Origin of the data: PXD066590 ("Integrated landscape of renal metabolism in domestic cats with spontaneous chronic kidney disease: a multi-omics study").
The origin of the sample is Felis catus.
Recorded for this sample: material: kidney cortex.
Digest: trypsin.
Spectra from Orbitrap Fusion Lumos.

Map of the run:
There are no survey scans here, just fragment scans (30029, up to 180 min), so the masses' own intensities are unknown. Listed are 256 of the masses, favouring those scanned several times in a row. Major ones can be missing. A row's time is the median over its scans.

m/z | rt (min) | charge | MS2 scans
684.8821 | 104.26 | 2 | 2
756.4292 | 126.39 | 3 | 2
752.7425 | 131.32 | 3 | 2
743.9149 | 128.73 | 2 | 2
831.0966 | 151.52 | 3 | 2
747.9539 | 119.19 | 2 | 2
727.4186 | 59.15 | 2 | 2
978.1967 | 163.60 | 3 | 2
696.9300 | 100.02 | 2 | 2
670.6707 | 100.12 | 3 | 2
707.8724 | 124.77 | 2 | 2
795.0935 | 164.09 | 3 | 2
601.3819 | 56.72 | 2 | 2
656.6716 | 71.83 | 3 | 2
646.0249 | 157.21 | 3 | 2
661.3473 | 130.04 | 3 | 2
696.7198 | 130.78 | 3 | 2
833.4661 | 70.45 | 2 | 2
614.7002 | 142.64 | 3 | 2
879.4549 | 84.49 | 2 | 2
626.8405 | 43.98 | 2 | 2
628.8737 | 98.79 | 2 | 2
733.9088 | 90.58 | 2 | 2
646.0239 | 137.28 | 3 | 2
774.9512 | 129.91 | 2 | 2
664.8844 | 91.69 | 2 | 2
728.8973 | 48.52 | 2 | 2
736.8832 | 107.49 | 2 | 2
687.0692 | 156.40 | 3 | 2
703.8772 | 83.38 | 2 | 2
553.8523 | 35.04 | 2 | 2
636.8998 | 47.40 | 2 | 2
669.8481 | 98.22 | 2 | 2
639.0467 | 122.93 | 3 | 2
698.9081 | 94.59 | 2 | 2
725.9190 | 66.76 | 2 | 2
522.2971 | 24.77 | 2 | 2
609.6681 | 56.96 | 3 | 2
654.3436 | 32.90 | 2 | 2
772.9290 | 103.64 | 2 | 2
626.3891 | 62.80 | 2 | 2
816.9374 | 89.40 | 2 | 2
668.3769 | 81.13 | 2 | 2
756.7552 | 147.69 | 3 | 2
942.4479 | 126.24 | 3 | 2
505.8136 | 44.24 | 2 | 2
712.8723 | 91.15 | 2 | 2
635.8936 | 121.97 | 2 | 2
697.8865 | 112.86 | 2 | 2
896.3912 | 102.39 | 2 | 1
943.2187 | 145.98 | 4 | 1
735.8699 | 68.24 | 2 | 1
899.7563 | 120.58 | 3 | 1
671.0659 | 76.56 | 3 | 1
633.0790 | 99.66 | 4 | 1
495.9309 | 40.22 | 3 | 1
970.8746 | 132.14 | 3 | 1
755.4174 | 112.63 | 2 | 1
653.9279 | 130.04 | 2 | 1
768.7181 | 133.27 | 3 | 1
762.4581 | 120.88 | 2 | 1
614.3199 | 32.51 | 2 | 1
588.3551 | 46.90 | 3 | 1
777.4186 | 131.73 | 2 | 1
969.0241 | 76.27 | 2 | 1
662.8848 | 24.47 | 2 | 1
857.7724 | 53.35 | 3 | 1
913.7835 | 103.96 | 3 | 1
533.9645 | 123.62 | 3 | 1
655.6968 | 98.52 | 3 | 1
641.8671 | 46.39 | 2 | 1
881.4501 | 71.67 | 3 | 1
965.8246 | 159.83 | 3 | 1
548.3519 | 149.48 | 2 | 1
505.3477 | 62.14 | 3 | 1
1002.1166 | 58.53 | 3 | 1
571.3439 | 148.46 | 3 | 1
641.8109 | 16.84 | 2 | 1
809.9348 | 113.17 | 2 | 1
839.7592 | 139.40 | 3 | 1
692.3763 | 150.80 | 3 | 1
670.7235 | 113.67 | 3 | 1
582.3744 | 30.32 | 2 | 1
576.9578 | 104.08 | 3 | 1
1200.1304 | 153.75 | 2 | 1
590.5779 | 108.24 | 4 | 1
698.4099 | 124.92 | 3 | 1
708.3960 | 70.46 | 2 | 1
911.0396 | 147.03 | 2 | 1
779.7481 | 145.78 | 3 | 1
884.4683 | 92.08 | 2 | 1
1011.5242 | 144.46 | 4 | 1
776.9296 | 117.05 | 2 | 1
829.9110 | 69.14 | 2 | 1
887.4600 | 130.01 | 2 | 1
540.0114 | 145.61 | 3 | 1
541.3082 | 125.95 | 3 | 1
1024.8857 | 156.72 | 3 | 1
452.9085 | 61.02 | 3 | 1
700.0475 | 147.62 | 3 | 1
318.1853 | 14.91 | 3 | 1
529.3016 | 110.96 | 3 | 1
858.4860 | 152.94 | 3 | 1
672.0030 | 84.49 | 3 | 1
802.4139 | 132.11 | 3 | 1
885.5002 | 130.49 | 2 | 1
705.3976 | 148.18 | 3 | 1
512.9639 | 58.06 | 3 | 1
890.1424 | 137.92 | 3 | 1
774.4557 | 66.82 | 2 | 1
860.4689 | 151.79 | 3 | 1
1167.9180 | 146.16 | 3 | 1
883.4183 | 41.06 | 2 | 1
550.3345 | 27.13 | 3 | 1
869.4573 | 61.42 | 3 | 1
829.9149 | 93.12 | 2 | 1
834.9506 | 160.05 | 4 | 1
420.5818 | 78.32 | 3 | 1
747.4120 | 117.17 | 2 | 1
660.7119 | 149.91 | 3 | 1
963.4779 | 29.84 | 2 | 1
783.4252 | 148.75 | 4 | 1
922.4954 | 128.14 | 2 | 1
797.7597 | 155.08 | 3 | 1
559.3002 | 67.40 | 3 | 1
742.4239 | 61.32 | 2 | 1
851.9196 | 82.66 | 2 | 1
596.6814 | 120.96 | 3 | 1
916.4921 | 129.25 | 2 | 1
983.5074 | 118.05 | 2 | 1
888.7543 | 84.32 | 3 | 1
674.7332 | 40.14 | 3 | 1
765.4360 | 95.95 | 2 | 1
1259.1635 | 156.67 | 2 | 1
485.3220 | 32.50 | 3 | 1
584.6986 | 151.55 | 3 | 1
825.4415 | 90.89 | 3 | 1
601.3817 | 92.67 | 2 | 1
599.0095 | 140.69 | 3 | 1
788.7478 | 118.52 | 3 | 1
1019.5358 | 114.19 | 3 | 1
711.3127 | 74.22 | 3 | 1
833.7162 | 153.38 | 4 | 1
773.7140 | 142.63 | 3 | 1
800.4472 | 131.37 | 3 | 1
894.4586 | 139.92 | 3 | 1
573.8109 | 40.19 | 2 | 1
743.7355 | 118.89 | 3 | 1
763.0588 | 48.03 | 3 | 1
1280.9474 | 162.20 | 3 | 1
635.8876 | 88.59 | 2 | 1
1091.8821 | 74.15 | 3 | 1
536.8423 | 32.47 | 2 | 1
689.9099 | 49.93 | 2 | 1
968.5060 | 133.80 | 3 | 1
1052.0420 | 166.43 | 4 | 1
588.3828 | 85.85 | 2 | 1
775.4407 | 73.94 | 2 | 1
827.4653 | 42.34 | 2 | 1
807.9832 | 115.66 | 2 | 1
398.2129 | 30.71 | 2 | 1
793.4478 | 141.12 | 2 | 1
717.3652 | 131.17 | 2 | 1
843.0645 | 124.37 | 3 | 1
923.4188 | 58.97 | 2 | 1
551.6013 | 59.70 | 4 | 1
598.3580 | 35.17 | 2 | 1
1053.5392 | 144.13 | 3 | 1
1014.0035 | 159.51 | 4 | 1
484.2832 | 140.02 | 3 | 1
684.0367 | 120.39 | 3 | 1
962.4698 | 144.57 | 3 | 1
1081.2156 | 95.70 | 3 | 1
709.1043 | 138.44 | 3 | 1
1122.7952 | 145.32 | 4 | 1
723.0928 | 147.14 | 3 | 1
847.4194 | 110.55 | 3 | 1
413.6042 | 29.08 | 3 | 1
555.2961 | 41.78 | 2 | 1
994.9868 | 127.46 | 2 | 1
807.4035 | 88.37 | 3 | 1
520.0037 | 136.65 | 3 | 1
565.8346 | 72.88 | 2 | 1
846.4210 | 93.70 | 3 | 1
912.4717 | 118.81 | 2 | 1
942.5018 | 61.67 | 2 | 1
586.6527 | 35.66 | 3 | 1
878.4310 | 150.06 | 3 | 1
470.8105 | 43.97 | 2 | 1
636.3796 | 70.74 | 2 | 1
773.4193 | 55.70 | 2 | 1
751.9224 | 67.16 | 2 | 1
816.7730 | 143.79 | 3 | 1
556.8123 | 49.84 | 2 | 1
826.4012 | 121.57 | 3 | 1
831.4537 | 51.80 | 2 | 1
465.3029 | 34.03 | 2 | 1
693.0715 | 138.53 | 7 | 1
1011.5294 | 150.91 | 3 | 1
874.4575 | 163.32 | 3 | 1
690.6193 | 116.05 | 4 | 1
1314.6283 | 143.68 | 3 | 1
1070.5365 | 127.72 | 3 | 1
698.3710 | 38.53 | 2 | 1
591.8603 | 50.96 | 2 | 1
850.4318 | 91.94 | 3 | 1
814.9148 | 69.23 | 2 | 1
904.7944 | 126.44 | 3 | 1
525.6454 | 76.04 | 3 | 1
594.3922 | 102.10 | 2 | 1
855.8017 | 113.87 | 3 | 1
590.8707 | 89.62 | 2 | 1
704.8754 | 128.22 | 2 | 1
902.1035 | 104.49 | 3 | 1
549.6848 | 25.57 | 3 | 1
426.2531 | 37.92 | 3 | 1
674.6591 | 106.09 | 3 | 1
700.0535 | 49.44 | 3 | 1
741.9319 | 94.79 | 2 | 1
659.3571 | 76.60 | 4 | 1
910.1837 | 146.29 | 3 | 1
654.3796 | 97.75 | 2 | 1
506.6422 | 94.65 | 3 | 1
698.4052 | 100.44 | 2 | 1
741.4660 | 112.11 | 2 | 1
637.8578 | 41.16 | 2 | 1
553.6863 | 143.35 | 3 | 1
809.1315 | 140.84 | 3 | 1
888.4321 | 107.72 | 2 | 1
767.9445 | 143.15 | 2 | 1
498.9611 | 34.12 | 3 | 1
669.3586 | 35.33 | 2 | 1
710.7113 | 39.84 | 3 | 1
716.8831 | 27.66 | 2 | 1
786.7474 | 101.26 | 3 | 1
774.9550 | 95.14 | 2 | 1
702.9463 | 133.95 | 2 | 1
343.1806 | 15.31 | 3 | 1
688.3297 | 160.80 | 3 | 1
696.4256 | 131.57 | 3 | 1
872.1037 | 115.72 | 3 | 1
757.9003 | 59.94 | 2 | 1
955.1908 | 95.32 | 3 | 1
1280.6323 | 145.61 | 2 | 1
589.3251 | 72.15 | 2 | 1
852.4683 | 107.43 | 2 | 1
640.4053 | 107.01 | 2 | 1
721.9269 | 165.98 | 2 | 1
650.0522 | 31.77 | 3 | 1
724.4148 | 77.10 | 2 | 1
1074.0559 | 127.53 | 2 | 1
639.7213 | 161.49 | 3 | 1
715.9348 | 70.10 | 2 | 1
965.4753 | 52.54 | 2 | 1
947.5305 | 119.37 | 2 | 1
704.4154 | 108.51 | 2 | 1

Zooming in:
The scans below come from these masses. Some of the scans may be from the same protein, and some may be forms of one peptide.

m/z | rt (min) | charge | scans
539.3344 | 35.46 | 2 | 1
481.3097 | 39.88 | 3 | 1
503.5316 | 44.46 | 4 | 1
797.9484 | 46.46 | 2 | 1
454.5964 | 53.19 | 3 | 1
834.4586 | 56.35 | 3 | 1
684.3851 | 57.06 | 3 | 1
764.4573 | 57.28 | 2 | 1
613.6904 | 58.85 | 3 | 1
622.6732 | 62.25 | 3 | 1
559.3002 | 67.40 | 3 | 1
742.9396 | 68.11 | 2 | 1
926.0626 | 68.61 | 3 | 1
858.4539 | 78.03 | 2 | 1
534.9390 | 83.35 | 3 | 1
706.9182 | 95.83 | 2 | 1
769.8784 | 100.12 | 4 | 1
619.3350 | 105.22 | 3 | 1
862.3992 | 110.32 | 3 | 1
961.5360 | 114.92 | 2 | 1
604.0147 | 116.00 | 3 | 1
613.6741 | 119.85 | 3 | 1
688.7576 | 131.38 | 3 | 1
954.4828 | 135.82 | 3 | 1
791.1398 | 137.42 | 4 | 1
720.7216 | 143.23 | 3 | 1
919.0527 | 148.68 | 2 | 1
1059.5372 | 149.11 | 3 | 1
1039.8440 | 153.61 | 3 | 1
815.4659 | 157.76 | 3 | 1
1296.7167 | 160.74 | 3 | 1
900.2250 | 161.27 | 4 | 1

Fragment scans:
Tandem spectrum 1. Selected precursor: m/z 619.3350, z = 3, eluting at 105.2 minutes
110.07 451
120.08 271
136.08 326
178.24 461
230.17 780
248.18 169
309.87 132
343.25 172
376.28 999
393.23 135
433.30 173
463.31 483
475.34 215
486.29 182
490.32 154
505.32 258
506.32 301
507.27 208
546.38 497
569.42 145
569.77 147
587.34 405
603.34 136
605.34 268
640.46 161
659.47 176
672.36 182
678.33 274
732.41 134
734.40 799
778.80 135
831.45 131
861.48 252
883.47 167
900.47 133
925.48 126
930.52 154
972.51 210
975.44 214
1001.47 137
Suggested sequence: [+229.1629]-YNINPVSM[+15.9949]DISK[+229.1629] isolated at M+1
Match confidence: 90%
Fragment annotation: 136.08 is imm Y, 230.17 is cleaved tag, 376.28 is y1+, 393.23 is b1+, 463.31 is y2+, 507.27 is b2+, 734.40 is b4+, 831.45 is b5+, 861.48 is y6-CH4SO+, 925.48 is y6+, 930.52 is b6+

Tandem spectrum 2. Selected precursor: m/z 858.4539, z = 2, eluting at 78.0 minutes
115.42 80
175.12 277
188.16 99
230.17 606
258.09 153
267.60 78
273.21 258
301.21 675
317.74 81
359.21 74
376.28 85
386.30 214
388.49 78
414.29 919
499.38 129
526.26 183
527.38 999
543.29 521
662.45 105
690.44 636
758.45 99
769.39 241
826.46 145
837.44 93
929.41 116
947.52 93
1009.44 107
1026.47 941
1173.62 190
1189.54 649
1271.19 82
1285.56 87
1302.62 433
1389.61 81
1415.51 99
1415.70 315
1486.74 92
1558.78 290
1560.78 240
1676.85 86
Suggested sequence: [+229.1629]-AIIYPC[+57.0215]PEPAAER
Match confidence: 99%
Fragment annotation: 175.12 is y1+, 230.17 is cleaved tag, 258.09 is int. PC[+57.0215], 273.21 is a1+, 301.21 is b1+, 386.30 is a2+, 414.29 is b2+, 499.38 is a3+, 526.26 is y5-NH3+, 527.38 is b3+, 543.29 is y5+, 662.45 is a4+, 690.44 is b4+, 769.39 is y7+, 929.41 is y8+, 947.52 is b6+, 1009.44 is y9-NH3+, 1026.47 is y9+, 1173.62 is b8+, 1189.54 is y10+, 1302.62 is y11+, 1415.70 is y12+

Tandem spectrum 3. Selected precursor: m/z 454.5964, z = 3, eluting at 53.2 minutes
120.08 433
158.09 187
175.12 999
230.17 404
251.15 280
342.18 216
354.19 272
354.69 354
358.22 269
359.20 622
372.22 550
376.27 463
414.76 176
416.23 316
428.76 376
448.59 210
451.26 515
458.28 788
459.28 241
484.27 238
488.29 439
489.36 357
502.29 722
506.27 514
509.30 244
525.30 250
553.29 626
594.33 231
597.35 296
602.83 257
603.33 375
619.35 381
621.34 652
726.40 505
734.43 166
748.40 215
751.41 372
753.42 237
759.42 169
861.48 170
Suggested sequence: [+229.1629]-DRIEIFPSR
Match confidence: 99%
Fragment annotation: 120.08 is imm F, 158.09 is y1-NH3+, 175.12 is y1+, 230.17 is cleaved tag, 251.15 is b2++, 342.18 is y3-NH3+, 359.20 is y3+, 372.22 is b4++, 428.76 is b5++, 448.59 is prec-H2O+++, 484.27 is b2-NH3+, 502.29 is b6++, 506.27 is y4+, 509.30 is y8++, 594.33 is b8++, 597.35 is b3-NH3+, 619.35 is y5+, 726.40 is b4-NH3+, 748.40 is y6+, 861.48 is y7+

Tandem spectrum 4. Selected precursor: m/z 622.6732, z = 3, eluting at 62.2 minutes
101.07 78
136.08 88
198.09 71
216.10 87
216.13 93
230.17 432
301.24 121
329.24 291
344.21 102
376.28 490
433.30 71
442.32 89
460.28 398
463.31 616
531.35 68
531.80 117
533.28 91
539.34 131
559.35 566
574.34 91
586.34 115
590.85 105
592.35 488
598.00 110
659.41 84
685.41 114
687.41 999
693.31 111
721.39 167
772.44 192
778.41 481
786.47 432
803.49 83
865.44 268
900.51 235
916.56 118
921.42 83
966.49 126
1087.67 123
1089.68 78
Suggested sequence: [+229.1629]-VMVQVNTSGEESK[+229.1629]
Match confidence: 99%
Fragment annotation: 101.07 is imm Q, 198.09 is int. NT-H2O, 216.10 is int. NT, 230.17 is cleaved tag, 301.24 is a1+, 329.24 is b1+, 376.28 is y1+, 460.28 is b2+, 463.31 is y2+, 531.35 is a3+, 559.35 is b3+, 574.34 is y3-H2O+, 592.35 is y3+, 659.41 is a4+, 687.41 is b4+, 721.39 is y4+, 778.41 is y5+, 786.47 is b5+, 865.44 is y6+, 900.51 is b6+, 966.49 is y7+

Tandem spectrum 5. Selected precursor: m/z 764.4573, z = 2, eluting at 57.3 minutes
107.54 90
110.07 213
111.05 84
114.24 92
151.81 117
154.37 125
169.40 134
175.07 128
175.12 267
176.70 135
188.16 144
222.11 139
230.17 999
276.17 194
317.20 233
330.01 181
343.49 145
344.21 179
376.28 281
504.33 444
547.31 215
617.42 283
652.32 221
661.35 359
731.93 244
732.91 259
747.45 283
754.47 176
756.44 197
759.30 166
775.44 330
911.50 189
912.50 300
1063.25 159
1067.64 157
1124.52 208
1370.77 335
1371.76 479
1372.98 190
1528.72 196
Suggested sequence: [+229.1629]-SMVNLHIQK[+229.1629]
Match confidence: 99%
Fragment annotation: 110.07 is imm H, 230.17 is cleaved tag, 317.20 is b1+, 376.28 is y1+, 504.33 is y2+, 547.31 is b3+, 617.42 is y3+, 661.35 is b4+, 754.47 is y4+, 911.50 is b6+

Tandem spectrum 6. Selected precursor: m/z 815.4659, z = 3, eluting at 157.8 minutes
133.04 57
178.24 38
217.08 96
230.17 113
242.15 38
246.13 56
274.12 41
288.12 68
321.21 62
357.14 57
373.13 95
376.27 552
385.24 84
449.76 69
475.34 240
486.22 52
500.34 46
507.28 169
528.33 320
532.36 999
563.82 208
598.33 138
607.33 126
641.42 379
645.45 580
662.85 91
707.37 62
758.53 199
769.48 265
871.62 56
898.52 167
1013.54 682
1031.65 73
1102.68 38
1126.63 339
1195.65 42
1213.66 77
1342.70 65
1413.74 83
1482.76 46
Suggested sequence: [+229.1629]-AGGILQEDISEAC[+57.0215]LILGVK[+229.1629]
Match confidence: 99%
Fragment annotation: 133.04 is imm C(cam), 217.08 is int. SE, 230.17 is cleaved tag, 242.15 is int. LQ, 246.13 is int. C[+57.0215]L-CO, 274.12 is int. C[+57.0215]L, 288.12 is int. SEA, 373.13 is int. QED, 376.27 is y1+, 475.34 is y2+, 486.22 is int. LQED, 500.34 is a4+, 528.33 is b4+, 532.36 is y3+, 641.42 is b5+, 645.45 is y4+, 758.53 is y5+, 769.48 is b6+, 871.62 is y6+, 898.52 is b7+, 1013.54 is b8+, 1031.65 is y7+, 1102.68 is y8+, 1126.63 is b9+, 1195.65 is b10-H2O+, 1213.66 is b10+, 1342.70 is b11+, 1413.74 is b12+

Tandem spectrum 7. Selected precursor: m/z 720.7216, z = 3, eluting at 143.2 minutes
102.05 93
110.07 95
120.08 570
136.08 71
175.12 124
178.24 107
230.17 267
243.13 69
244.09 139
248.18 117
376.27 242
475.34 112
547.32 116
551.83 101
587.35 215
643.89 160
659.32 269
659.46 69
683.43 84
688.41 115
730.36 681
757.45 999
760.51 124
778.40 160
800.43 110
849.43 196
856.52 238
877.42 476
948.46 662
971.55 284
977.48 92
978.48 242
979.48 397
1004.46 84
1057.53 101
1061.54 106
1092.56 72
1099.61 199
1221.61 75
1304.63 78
Suggested sequence: [+229.1629]-AQDDAFALQDVPLSSVVR
Match confidence: 99%
Fragment annotation: 120.08 is imm F, 175.12 is y1+, 230.17 is cleaved tag, 244.09 is int. QD, 547.32 is y5+, 659.32 is b4+, 730.36 is b5+, 757.45 is y7+, 849.43 is a6+, 856.52 is y8+, 877.42 is b6+, 948.46 is b7+, 971.55 is y9+, 1061.54 is b8+, 1099.61 is y10+, 1304.63 is b10+

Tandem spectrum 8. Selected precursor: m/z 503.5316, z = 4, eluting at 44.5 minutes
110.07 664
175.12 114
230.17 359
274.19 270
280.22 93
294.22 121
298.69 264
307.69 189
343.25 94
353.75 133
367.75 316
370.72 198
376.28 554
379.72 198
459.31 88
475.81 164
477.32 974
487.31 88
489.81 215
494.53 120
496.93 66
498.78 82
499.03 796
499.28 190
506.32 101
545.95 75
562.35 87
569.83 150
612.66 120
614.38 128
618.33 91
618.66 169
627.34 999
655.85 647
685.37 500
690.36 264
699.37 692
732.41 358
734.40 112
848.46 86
Suggested sequence: [+229.1629]-K[+229.1629]FPFC[+57.0215]DGSHTK[+229.1629]
Match confidence: 99%
Fragment annotation: 110.07 is imm H, 230.17 is cleaved tag, 294.22 is b1++, 298.69 is y3-H2O++, 307.69 is y3++, 367.75 is b2++, 370.72 is y5-H2O++, 376.28 is y1+, 379.72 is y5++, 459.31 is y2-H2O+, 477.32 is y2+, 489.81 is b4++, 499.03 is prec-H2O++++, 499.28 is prec-NH3++++, 545.95 is b10+++, 569.83 is b5++, 614.38 is y3+, 618.33 is b6-H2O++, 627.34 is b6++, 655.85 is b7++, 690.36 is b8-H2O++, 699.37 is b8++

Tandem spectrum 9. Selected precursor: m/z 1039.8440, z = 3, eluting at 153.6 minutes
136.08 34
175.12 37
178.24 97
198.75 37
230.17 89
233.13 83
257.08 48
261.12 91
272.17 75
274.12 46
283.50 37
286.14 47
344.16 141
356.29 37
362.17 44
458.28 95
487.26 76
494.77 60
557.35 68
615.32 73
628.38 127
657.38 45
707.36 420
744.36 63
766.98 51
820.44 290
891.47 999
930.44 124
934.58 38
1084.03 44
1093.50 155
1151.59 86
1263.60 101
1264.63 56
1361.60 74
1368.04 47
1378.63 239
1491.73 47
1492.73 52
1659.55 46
Suggested sequence: [+229.1629]-FNTDIAPYTTC[+57.0215]LIN[+0.9840]GIYWEQNTPR
Match confidence: 40%
Other candidates: something else (confidence 60%)
Fragment annotation: 136.08 is imm Y, 175.12 is y1+, 230.17 is cleaved tag, 233.13 is int. PY-CO, 261.12 is int. PY, 272.17 is y2+, 274.12 is int. C[+57.0215]L, 286.14 is int. IN[+0.9840]G, 344.16 is int. QNT, 362.17 is int. PYT, 487.26 is y4+, 615.32 is y5+, 707.36 is b4+, 744.36 is y6+, 820.44 is b5+, 891.47 is b6+, 930.44 is y7+, 1093.50 is y8+, 1151.59 is b8+, 1263.60 is y10+, 1361.60 is y11-NH3+, 1378.63 is y11+, 1491.73 is y12+, 1492.73 is y12+ iso1

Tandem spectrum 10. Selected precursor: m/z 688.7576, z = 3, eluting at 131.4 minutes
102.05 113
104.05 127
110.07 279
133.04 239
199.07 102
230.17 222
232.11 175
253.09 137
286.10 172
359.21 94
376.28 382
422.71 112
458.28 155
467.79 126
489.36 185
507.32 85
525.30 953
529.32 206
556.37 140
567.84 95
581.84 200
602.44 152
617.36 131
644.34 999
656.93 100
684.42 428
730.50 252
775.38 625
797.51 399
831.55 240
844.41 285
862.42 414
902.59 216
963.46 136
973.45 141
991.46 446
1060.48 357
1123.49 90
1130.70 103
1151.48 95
Suggested sequence: [+229.1629]-NVLQLHDLATGALLK[+229.1629]
Match confidence: 99%
Fragment annotation: 110.07 is imm H, 230.17 is cleaved tag, 253.09 is int. HD, 376.28 is y1+, 467.79 is b6++, 489.36 is y2+, 525.30 is b7++, 556.37 is b3+, 581.84 is b8++, 602.44 is y3+, 617.36 is b9++, 684.42 is b4+, 730.50 is y5+, 797.51 is b5+, 831.55 is y6+, 902.59 is y7+, 1130.70 is y9+

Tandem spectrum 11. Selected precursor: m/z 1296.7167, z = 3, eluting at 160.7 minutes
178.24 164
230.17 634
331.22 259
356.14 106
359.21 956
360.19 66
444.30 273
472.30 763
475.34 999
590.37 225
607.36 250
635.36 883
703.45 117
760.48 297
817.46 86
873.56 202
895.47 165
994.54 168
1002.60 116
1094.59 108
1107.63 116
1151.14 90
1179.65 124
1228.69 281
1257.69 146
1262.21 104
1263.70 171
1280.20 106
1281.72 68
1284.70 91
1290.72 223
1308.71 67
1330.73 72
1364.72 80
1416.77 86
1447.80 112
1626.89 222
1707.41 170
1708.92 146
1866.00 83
Suggested sequence: [+229.1629]-EIYPYVIQELRPTLNELGISTPEELGLDK[+229.1629]V isolated at M+1
Match confidence: 45%
Other candidates: something else (confidence 55%)
Fragment annotation: 230.17 is cleaved tag, 331.22 is a1+, 356.14 is int. PEE, 359.21 is b1+, 360.19 is int. PYV, 444.30 is a2+, 472.30 is b2+, 475.34 is y2+, 590.37 is y3+, 607.36 is a3+, 635.36 is b3+, 703.45 is y4+, 760.48 is y5+, 817.46 is b11++, 873.56 is y6+, 895.47 is b5+, 994.54 is b6+, 1002.60 is y7+, 1094.59 is b16++, 1107.63 is b7+, 1151.14 is b17++, 1179.65 is b18++, 1228.69 is y9+, 1262.21 is y21++, 1290.72 is prec-NH3+++, 1364.72 is b9+, 1416.77 is y11+, 1626.89 is y27++

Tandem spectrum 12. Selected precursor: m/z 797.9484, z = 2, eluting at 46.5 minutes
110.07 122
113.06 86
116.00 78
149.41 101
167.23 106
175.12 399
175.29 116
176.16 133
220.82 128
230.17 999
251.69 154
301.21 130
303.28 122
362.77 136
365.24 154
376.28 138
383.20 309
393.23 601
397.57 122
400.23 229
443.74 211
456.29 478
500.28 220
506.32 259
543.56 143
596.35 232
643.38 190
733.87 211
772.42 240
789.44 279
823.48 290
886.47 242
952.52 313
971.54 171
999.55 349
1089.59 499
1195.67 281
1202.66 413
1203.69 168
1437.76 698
Suggested sequence: [+229.1629]-YLHENLPVPQR
Match confidence: 99%
Fragment annotation: 110.07 is imm H, 175.12 is y1+, 230.17 is cleaved tag, 365.24 is a1+, 383.20 is y3-NH3+, 393.23 is b1+, 400.23 is y3+, 443.74 is b5++, 500.28 is b6++, 506.32 is b2+, 596.35 is y5+, 643.38 is b3+, 772.42 is b4+, 789.44 is prec-NH3++, 823.48 is y7+, 886.47 is b5+, 952.52 is y8+, 999.55 is b6+, 1089.59 is y9+, 1195.67 is b8+, 1202.66 is y10+

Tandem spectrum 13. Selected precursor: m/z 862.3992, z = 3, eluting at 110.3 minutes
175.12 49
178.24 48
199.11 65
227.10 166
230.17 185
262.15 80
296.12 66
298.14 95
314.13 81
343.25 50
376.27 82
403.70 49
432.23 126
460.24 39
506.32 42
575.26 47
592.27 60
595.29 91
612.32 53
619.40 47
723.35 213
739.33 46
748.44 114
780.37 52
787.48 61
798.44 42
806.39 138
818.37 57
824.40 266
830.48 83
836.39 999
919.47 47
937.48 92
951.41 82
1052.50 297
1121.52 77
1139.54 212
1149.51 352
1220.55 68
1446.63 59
Suggested sequence: [+229.1629]-SDYQTIDSPEAPTDPFGGSESR
Match confidence: 99%
Fragment annotation: 175.12 is y1+, 199.11 is int. PT, 227.10 is int. PE, 230.17 is cleaved tag, 262.15 is y2+, 296.12 is int. SPE-H2O, 298.14 is int. PEA, 314.13 is int. SPE, 432.23 is b2+, 575.26 is y11++, 592.27 is y6+, 595.29 is b3+, 723.35 is b4+, 739.33 is y7+, 806.39 is b5-H2O+, 818.37 is y8-H2O+, 824.40 is b5+, 836.39 is y8+, 919.47 is b6-H2O+, 937.48 is b6+, 951.41 is y9+, 1052.50 is b7+, 1121.52 is b8-H2O+, 1139.54 is b8+, 1149.51 is y11+, 1220.55 is y12+, 1446.63 is y14+

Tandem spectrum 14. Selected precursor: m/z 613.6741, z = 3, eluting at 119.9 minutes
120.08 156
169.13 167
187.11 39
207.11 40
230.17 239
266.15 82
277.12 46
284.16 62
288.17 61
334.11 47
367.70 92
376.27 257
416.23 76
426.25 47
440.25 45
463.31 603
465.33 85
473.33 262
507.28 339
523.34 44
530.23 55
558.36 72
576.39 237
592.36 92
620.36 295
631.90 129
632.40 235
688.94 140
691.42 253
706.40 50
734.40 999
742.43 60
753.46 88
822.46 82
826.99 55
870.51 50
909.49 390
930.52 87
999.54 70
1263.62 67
Suggested sequence: [+229.1629]-YNINPVSMDISK[+229.1629]
Match confidence: 99%
Fragment annotation: 187.11 is int. VS, 230.17 is cleaved tag, 266.15 is int. PVS-H2O, 284.16 is int. PVS, 334.11 is int. SMD, 376.27 is y1+, 463.31 is y2+, 507.28 is b2+, 530.23 is int. PVSMD, 576.39 is y3+, 592.36 is a3+, 620.36 is b3+, 691.42 is y4+, 706.40 is a4+, 734.40 is b4+, 822.46 is y5+, 909.49 is y6+, 930.52 is b6+, 999.54 is b7-H2O+, 1263.62 is b9+

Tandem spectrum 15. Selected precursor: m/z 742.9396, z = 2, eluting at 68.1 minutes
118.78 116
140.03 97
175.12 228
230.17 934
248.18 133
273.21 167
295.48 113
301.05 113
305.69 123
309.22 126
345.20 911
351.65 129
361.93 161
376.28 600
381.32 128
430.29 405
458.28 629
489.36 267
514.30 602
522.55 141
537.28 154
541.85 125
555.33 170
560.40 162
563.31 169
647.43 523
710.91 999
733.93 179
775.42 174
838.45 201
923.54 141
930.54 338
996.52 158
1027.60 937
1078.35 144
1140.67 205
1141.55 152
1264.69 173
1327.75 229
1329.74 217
Suggested sequence: [+229.1629]-DLPPADSAIK[+229.1629]
Match confidence: 99%
Fragment annotation: 230.17 is cleaved tag, 345.20 is b1+, 376.28 is y1+, 430.29 is a2+, 458.28 is b2+, 489.36 is y2+, 514.30 is y8++, 555.33 is b3+, 560.40 is y3+, 647.43 is y4+, 733.93 is prec-H2O++, 838.45 is b6+, 930.54 is y7+, 996.52 is b8+, 1027.60 is y8+, 1140.67 is y9+

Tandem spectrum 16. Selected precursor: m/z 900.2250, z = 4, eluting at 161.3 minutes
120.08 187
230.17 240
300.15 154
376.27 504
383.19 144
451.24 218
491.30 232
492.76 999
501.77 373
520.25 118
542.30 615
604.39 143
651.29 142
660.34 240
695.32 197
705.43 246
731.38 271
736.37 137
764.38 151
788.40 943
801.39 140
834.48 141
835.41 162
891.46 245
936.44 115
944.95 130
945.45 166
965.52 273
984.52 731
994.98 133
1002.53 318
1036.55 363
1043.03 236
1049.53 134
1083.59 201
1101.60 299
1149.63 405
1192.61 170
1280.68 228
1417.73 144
Suggested sequence: [+229.1629]-SVEDAGITVIGELGLDPGLDHMLAMETIDK[+229.1629]
Match confidence: 99%
Fragment annotation: 230.17 is cleaved tag, 300.15 is int. IGE, 376.27 is y1+, 383.19 is int. GLDP, 491.30 is y2+, 520.25 is int. PGLDH, 604.39 is y3+, 651.29 is int. PGLDHM, 660.34 is b4+, 705.43 is y4+, 731.38 is b5+, 788.40 is b6+, 834.48 is y5+, 891.46 is y14-H2O++, 965.52 is y6+, 984.52 is b8-H2O+, 1002.53 is b8+, 1036.55 is y7+, 1043.03 is y17++, 1083.59 is b9-H2O+, 1101.60 is b9+, 1149.63 is y8+, 1192.61 is y20++, 1280.68 is y9+, 1417.73 is y10+

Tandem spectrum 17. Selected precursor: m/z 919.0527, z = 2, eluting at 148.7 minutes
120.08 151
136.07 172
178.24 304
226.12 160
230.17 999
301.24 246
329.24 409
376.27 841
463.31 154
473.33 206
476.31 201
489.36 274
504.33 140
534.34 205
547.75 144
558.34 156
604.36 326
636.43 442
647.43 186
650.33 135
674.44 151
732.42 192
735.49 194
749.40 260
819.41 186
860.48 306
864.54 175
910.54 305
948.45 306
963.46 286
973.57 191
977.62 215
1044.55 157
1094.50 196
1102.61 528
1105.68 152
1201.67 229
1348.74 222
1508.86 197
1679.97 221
Suggested sequence: [+229.1629]-VFQQQLEVFLK[+229.1629]
Match confidence: 99%
Fragment annotation: 120.08 is imm F, 230.17 is cleaved tag, 301.24 is a1+, 329.24 is b1+, 376.27 is y1+, 476.31 is b2+, 489.36 is y2+, 604.36 is b3+, 636.43 is y3+, 732.42 is b4+, 735.49 is y4+, 860.48 is b5+, 864.54 is y5+, 910.54 is prec-NH3++, 973.57 is b6+, 977.62 is y6+, 1102.61 is b7+, 1105.68 is y7+, 1201.67 is b8+, 1348.74 is b9+, 1508.86 is y10+

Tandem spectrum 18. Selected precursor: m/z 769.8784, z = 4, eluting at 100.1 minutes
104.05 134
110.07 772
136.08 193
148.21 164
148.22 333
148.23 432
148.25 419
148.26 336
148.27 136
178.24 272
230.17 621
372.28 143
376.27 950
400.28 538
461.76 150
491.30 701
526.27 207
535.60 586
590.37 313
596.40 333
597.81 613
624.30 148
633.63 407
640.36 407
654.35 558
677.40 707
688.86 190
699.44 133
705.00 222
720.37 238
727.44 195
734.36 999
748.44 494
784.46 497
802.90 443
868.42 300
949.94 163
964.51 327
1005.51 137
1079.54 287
Suggested sequence: [+229.1629]-GIPVMGHSEGIC[+57.0215]HMYVDSEASVDK[+229.1629]
Match confidence: 99%
Fragment annotation: 104.05 is imm M, 110.07 is imm H, 136.08 is imm Y, 230.17 is cleaved tag, 372.28 is a2+, 376.27 is y1+, 400.28 is b2+, 491.30 is y2+, 535.60 is b13+++, 590.37 is y3+, 596.40 is b4+, 597.81 is b10++, 633.63 is b15+++, 654.35 is b11++, 677.40 is y4+, 699.44 is a5+, 705.00 is b17+++, 727.44 is b5+, 734.36 is b12++, 748.44 is y5+, 784.46 is b6+, 802.90 is b13++, 868.42 is b14++, 964.51 is y7+, 1079.54 is y8+

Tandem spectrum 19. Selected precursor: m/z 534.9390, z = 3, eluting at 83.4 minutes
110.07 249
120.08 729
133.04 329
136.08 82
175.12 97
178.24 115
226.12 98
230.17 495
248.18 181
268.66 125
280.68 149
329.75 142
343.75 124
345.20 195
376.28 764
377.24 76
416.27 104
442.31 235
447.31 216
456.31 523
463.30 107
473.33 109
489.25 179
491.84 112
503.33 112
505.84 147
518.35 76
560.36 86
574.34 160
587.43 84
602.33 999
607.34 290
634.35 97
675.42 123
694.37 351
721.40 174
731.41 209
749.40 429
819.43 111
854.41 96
Suggested sequence: [+229.1629]-N[+0.9840]GSLFC[+57.0215]SAC[+57.0215]K[+229.1629]
Match confidence: 99%
Fragment annotation: 120.08 is imm F, 133.04 is imm C(cam), 230.17 is cleaved tag, 268.66 is y2++, 345.20 is b1+, 376.28 is y1+, 489.25 is b3+, 574.34 is a4+, 602.33 is b4+, 607.34 is y3+, 694.37 is y4+, 721.40 is a5+, 749.40 is b5+, 854.41 is y5+

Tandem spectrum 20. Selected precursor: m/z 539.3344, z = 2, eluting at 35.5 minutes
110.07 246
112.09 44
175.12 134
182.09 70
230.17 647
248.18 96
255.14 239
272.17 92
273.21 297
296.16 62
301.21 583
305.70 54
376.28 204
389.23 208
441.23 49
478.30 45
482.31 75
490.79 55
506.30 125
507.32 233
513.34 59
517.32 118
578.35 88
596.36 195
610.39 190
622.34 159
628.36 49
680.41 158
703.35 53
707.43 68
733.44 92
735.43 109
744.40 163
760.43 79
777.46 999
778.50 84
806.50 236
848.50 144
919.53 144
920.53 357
Suggested sequence: [+229.1629]-APPTPLPR
Match confidence: 99%
Fragment annotation: 112.09 is imm R-NH3, 175.12 is y1+, 230.17 is cleaved tag, 255.14 is y2-NH3+, 272.17 is y2+, 273.21 is a1+, 296.16 is int. PPT, 301.21 is b1+, 389.23 is y7++, 482.31 is y4+, 506.30 is int. PPTPL, 578.35 is b4-H2O+, 596.36 is b4+, 680.41 is y6+, 760.43 is y7-NH3+, 777.46 is y7+, 778.50 is a6+, 806.50 is b6+

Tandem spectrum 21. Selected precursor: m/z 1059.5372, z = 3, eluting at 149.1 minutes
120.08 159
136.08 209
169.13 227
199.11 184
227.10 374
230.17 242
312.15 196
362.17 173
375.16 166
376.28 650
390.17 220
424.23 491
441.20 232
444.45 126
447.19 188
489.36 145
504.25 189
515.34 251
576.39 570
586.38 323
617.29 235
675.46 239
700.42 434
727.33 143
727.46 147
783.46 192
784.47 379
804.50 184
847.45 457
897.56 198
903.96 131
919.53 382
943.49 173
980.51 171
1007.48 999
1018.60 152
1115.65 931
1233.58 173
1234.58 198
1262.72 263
Suggested sequence: [+229.1629]-ATIANM[+15.9949]C[+57.0215]PEYGATAAFFPVDEVSIK[+229.1629]
Match confidence: 99%
Fragment annotation: 120.08 is imm F, 136.08 is imm Y, 199.11 is int. PE-CO, 227.10 is int. PE, 230.17 is cleaved tag, 312.15 is int. PVD, 376.28 is y1+, 390.17 is int. PEY, 441.20 is int. PVDE, 447.19 is int. PEYG, 489.36 is y2+, 515.34 is b3+, 576.39 is y3+, 586.38 is b4+, 675.46 is y4+, 700.42 is b5+, 783.46 is b6-CH4SO+, 804.50 is y5+, 847.45 is b6+, 919.53 is y6+, 943.49 is b7-CH4SO+, 1007.48 is b7+, 1018.60 is y7+, 1115.65 is y8+, 1233.58 is b9+, 1234.58 is b9+ iso1, 1262.72 is y9+

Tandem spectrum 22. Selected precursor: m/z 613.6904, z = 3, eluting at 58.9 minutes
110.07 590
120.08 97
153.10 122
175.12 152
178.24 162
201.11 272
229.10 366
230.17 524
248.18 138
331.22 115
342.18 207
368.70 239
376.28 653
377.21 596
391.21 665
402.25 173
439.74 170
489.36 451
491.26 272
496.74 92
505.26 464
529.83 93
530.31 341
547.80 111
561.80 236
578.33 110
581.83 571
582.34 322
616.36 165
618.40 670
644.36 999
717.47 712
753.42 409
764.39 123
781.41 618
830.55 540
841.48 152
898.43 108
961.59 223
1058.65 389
Suggested sequence: [+229.1629]-TAQNHPMLVELK[+229.1629]
Match confidence: 99%
Fragment annotation: 110.07 is imm H, 201.11 is int. PM-CO, 229.10 is int. PM, 230.17 is cleaved tag, 331.22 is b1+, 342.18 is int. PML, 376.28 is y1+, 391.21 is b5++, 402.25 is b2+, 439.74 is b6++, 489.36 is y2+, 496.74 is b7-NH3++, 505.26 is b7++, 529.83 is y7++, 530.31 is b3+, 561.80 is b8++, 616.36 is a4+, 618.40 is y3+, 644.36 is b4+, 717.47 is y4+, 753.42 is a5+, 764.39 is b5-NH3+, 781.41 is b5+, 830.55 is y5+, 961.59 is y6+, 1058.65 is y7+

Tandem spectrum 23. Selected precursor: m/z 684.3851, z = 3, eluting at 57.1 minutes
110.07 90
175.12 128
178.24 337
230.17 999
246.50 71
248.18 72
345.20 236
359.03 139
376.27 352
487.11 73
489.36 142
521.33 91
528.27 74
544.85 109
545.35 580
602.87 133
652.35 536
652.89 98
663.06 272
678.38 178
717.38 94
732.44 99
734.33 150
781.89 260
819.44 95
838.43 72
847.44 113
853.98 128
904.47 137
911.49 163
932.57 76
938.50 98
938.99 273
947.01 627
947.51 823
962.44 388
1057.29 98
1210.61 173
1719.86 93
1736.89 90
Suggested sequence: [+229.1629]-DNSGMIDK[+229.1629]NELK[+229.1629]
Match confidence: 99%
Fragment annotation: 230.17 is cleaved tag, 345.20 is b1+, 376.27 is y1+, 489.36 is y2+, 545.35 is y5++, 602.87 is y6++, 678.38 is prec-H2O+++, 717.38 is b9++, 732.44 is y4+, 734.33 is b5+, 781.89 is b10++, 838.43 is b11++, 853.98 is y11++, 962.44 is b7+

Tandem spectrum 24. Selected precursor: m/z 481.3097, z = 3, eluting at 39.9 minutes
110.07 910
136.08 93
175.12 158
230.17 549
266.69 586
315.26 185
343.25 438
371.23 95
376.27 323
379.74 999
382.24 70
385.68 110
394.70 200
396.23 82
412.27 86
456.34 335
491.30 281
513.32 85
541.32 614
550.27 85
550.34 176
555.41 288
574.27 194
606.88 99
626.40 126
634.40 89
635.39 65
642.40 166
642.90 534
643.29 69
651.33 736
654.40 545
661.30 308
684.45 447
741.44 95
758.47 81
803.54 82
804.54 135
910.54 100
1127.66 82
Suggested sequence: [+229.1629]-IIEVPERK[+229.1629]
Match confidence: 95%
Fragment annotation: 230.17 is cleaved tag, 266.69 is y2++, 315.26 is a1+, 343.25 is b1+, 371.23 is y4-NH3++, 376.27 is y1+, 379.74 is y4++, 456.34 is b2+, 550.34 is y7++, 684.45 is b4+, 741.44 is y4-NH3+, 758.47 is y4+, 910.54 is b6+

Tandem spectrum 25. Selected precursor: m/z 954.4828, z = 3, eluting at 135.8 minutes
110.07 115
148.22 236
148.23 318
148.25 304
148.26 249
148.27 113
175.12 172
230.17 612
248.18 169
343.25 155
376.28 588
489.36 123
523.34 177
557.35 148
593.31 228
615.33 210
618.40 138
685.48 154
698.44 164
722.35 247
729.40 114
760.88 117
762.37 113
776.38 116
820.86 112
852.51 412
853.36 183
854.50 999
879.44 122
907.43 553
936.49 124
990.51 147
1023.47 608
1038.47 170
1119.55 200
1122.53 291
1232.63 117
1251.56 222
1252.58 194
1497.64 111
Suggested sequence: [+229.1629]-GAQEIFN[+0.9840]ELPC[+57.0215]EYVEPHELK[+229.1629]
Match confidence: 60%
Other candidates: something else (confidence 40%)
Fragment annotation: 110.07 is imm H, 230.17 is cleaved tag, 376.28 is y1+, 489.36 is y2+, 615.33 is b4+, 618.40 is y3+, 852.51 is y5+, 990.51 is b7+, 1119.55 is b8+, 1122.53 is b17++, 1232.63 is b9+

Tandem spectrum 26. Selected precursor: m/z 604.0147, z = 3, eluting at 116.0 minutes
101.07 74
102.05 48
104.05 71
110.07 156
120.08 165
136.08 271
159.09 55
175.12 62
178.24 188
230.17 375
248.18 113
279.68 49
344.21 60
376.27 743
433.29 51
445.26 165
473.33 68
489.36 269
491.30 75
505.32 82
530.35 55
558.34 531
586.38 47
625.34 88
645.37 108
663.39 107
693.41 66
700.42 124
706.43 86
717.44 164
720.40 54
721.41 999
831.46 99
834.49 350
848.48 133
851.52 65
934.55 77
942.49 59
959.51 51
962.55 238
Suggested sequence: [+229.1629]-NTLYLQMNNLK[+229.1629]
Match confidence: 99%
Fragment annotation: 101.07 is imm Q, 104.05 is imm M, 136.08 is imm Y, 230.17 is cleaved tag, 344.21 is b1+, 376.27 is y1+, 445.26 is b2+, 489.36 is y2+, 530.35 is a3+, 558.34 is b3+, 586.38 is y3-NH3+, 693.41 is a4+, 700.42 is y4-NH3+, 717.44 is y4+, 721.41 is b4+, 831.46 is y5-NH3+, 834.49 is b5+, 848.48 is y5+, 934.55 is a6+, 959.51 is y6-NH3+, 962.55 is b6+

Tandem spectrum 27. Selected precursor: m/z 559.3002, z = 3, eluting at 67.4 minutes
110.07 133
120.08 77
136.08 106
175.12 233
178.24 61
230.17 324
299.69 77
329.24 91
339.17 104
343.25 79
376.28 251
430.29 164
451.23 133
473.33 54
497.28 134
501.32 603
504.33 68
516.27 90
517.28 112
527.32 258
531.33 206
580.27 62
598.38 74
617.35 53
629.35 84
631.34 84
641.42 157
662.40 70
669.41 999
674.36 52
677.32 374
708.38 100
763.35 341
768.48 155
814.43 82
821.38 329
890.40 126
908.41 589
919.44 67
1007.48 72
Suggested sequence: [+229.1629]-VTAPAVSGSPEFER
Match confidence: 99%
Fragment annotation: 120.08 is imm F, 175.12 is y1+, 230.17 is cleaved tag, 329.24 is b1+, 339.17 is y5++, 430.29 is b2+, 451.23 is y3+, 473.33 is a3+, 501.32 is b3+, 580.27 is y4+, 598.38 is b4+, 641.42 is a5+, 669.41 is b5+, 677.32 is y5+, 768.48 is b6+, 821.38 is y7+, 890.40 is y8-H2O+, 908.41 is y8+, 1007.48 is y9+

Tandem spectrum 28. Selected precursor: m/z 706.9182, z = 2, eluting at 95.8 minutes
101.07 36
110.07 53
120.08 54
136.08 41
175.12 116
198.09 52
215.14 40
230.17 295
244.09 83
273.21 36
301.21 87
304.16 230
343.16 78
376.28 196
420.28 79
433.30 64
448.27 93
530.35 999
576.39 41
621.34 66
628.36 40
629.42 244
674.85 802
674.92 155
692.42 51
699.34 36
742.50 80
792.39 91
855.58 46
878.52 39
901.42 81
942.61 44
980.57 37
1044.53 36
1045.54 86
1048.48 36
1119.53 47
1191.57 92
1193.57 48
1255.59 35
Suggested sequence: QDVQSLLVPGK[+229.1629]
Match confidence: 99%
Fragment annotation: 101.07 is a1+, 230.17 is cleaved tag, 244.09 is b2+, 343.16 is b3+, 376.28 is y1+, 433.30 is y2+, 530.35 is y3+, 629.42 is y4+, 742.50 is y5+, 855.58 is y6+, 942.61 is y7+

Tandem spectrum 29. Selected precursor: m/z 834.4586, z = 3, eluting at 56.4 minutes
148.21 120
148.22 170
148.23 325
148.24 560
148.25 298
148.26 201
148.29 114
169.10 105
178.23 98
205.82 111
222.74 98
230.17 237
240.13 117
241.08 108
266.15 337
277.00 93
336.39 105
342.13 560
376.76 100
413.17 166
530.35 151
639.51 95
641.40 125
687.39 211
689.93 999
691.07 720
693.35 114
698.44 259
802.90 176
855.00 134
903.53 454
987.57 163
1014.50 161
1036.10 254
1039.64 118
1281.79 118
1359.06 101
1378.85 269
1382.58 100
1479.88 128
Suggested sequence: [+42.0106]-SETAPPAPAASTPPEK[+229.1629]PAPGK[+229.1629]
Match confidence: 90%
Fragment annotation: 169.10 is int. AP, 230.17 is cleaved tag, 240.13 is int. APA, 241.08 is b2-H2O+, 266.15 is int. APP, 342.13 is b3-H2O+, 413.17 is b4-H2O+, 530.35 is y3+, 641.40 is y8++, 689.93 is y9++, 698.44 is y5+, 855.00 is y13++, 903.53 is y14++, 987.57 is y16++, 1036.10 is y17++, 1281.79 is y8+, 1378.85 is y9+, 1479.88 is y10+

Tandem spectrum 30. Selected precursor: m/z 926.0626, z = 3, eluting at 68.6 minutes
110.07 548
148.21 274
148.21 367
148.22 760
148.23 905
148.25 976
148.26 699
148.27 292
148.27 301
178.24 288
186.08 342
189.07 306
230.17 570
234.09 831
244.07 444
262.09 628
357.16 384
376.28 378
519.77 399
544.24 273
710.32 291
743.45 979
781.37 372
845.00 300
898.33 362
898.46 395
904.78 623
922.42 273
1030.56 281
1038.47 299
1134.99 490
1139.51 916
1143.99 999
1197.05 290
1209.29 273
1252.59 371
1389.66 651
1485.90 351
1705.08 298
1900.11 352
Suggested sequence: unidentified

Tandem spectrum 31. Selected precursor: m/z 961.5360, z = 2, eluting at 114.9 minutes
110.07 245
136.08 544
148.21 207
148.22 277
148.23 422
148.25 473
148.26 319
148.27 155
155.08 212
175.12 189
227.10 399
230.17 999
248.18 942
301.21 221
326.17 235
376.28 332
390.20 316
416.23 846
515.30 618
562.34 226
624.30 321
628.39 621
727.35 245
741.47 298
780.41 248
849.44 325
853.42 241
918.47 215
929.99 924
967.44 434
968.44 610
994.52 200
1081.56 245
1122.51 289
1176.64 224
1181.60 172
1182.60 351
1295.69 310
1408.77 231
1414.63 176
Suggested sequence: [+229.1629]-ADVIITSGGVSMGEK[+229.1629]
Match confidence: 99%
Fragment annotation: 230.17 is cleaved tag, 301.21 is b1+, 376.28 is y1+, 416.23 is b2+, 515.30 is b3+, 562.34 is y3+, 628.39 is b4+, 741.47 is b5+, 780.41 is y5+, 1181.60 is y10+

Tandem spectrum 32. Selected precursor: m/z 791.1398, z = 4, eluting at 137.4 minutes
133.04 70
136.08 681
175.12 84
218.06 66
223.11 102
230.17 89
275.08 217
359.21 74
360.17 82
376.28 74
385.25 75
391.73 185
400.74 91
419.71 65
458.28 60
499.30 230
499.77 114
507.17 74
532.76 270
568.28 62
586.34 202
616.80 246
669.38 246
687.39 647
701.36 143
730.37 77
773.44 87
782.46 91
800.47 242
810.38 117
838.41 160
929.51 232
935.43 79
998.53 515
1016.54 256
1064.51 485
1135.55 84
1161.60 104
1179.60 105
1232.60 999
Suggested sequence: [+229.1629]-EVGATIESYISYC[+57.0215]GGLPAPEHSDNPLR
Match confidence: 99%
Fragment annotation: 133.04 is imm C(cam), 136.08 is imm Y, 175.12 is y1+, 218.06 is int. C[+57.0215]G, 230.17 is cleaved tag, 275.08 is int. C[+57.0215]GG, 359.21 is b1+, 385.25 is y3+, 419.71 is y7++, 458.28 is b2+, 499.30 is y4+, 532.76 is y9++, 568.28 is y10++, 586.34 is b4+, 616.80 is y11++, 669.38 is b5-H2O+, 687.39 is b5+, 701.36 is y6+, 730.37 is y14++, 782.46 is b6-H2O+, 800.47 is b6+, 810.38 is y15++, 838.41 is y7+, 929.51 is b7+, 935.43 is y17++, 998.53 is b8-H2O+, 1016.54 is b8+, 1064.51 is y9+, 1135.55 is y10+, 1161.60 is b9-H2O+, 1179.60 is b9+, 1232.60 is y11+

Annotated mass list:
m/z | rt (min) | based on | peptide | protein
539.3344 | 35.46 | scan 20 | [+229.1629]-APPTPLPR | ATP6V0A4
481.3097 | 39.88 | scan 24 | [+229.1629]-IIEVPERK[+229.1629] | V-type proton ATPase subunit D (A0ABI8AAC6)
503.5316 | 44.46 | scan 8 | [+229.1629]-K[+229.1629]FPFC[+57.0215]DGSHTK[+229.1629] | CISD1
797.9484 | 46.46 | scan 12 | [+229.1629]-YLHENLPVPQR | ALDH18A1
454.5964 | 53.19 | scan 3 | [+229.1629]-DRIEIFPSR | V-type proton ATPase subunit D (A0ABI8AAC6)
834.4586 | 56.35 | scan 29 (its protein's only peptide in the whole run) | [+42.0106]-SETAPPAPAASTPPEK[+229.1629]PAPGK[+229.1629] | H1-1 (rests on one peptide)
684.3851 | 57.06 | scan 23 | [+229.1629]-DNSGMIDK[+229.1629]NELK[+229.1629] | ABHD5
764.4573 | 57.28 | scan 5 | [+229.1629]-SMVNLHIQK[+229.1629] | CISD1
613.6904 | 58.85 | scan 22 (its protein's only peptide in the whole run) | [+229.1629]-TAQNHPMLVELK[+229.1629] | LSM4 (rests on one peptide)
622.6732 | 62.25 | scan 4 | [+229.1629]-VMVQVNTSGEESK[+229.1629] | PLPBP
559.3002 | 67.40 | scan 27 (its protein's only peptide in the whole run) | [+229.1629]-VTAPAVSGSPEFER | MGST2 (rests on one peptide)
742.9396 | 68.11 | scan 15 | [+229.1629]-DLPPADSAIK[+229.1629] | glutathione transferase (A0ABI7ZEY2)
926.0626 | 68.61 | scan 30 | unknown | -
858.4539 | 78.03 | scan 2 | [+229.1629]-AIIYPC[+57.0215]PEPAAER | ATP6V0A4
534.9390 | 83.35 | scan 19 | [+229.1629]-N[+0.9840]GSLFC[+57.0215]SAC[+57.0215]K[+229.1629] | CORO1B
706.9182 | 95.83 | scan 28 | QDVQSLLVPGK[+229.1629] | AASS
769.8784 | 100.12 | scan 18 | [+229.1629]-GIPVMGHSEGIC[+57.0215]HMYVDSEASVDK[+229.1629] | ALDH18A1
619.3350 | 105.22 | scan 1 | [+229.1629]-YNINPVSM[+15.9949]DISK[+229.1629] isolated at M+1 | AASS
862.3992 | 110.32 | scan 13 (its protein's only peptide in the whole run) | [+229.1629]-SDYQTIDSPEAPTDPFGGSESR | AGTRAP (rests on one peptide)
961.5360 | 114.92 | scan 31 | [+229.1629]-ADVIITSGGVSMGEK[+229.1629] | GPHN
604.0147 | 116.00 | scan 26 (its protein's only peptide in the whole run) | [+229.1629]-NTLYLQMNNLK[+229.1629] | IgH variable region (A0A291NGY5) (rests on one peptide)
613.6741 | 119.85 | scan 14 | [+229.1629]-YNINPVSMDISK[+229.1629] | AASS
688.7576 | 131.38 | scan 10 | [+229.1629]-NVLQLHDLATGALLK[+229.1629] | PREP
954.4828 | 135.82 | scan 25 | [+229.1629]-GAQEIFN[+0.9840]ELPC[+57.0215]EYVEPHELK[+229.1629] (uncertain) | AASS, if the peptide is right
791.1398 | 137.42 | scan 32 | [+229.1629]-EVGATIESYISYC[+57.0215]GGLPAPEHSDNPLR | AASS
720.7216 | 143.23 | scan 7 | [+229.1629]-AQDDAFALQDVPLSSVVR | MRPL11
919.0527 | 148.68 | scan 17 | [+229.1629]-VFQQQLEVFLK[+229.1629] | BHMT
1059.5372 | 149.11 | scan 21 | [+229.1629]-ATIANM[+15.9949]C[+57.0215]PEYGATAAFFPVDEVSIK[+229.1629] | ACO1
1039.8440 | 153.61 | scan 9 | [+229.1629]-FNTDIAPYTTC[+57.0215]LIN[+0.9840]GIYWEQNTPR (only a guess) | AASS, if the peptide is right
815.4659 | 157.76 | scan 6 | [+229.1629]-AGGILQEDISEAC[+57.0215]LILGVK[+229.1629] | AASS
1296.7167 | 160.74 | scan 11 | [+229.1629]-EIYPYVIQELRPTLNELGISTPEELGLDK[+229.1629]V isolated at M+1 (only a guess) | COX5A, if the peptide is right
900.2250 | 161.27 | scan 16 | [+229.1629]-SVEDAGITVIGELGLDPGLDHMLAMETIDK[+229.1629] | AASS

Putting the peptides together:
- Scans 1, 6, 14, 16, 28 and 32: 5 peptides of Saccharopine dehydrogenase (NAD(+), L-glutamate-forming) (AASS, A0ABI7W0N0). These scans cover residues 148-166, 396-406, 597-608, 662-691 and 694-720 of its 999 residues. Scans 9 and 25 may belong here too.
- Scans 2 and 20: 2 peptides of V-type proton ATPase subunit a (ATP6V0A4, A0ABI7WKZ2). These scans cover residues 92-99 and 252-264 of its 848 residues.
- Scans 3 and 24: 2 peptides of V-type proton ATPase subunit D (A0ABI8AAC6). These scans cover residues 5-13 and 51-58 of its 109 residues.
- Scans 5 and 8: 2 peptides of CDGSH iron-sulfur domain-containing protein 2 (CISD1, A0ABI7Z8T9). These scans cover residues 139-147 and 175-185 of its 204 residues.
- Scans 12 and 18: 2 peptides of Delta-1-pyrroline-5-carboxylate synthase (ALDH18A1, A0ABI7WVH9). These scans cover residues 575-598 and 784-794 of its 797 residues.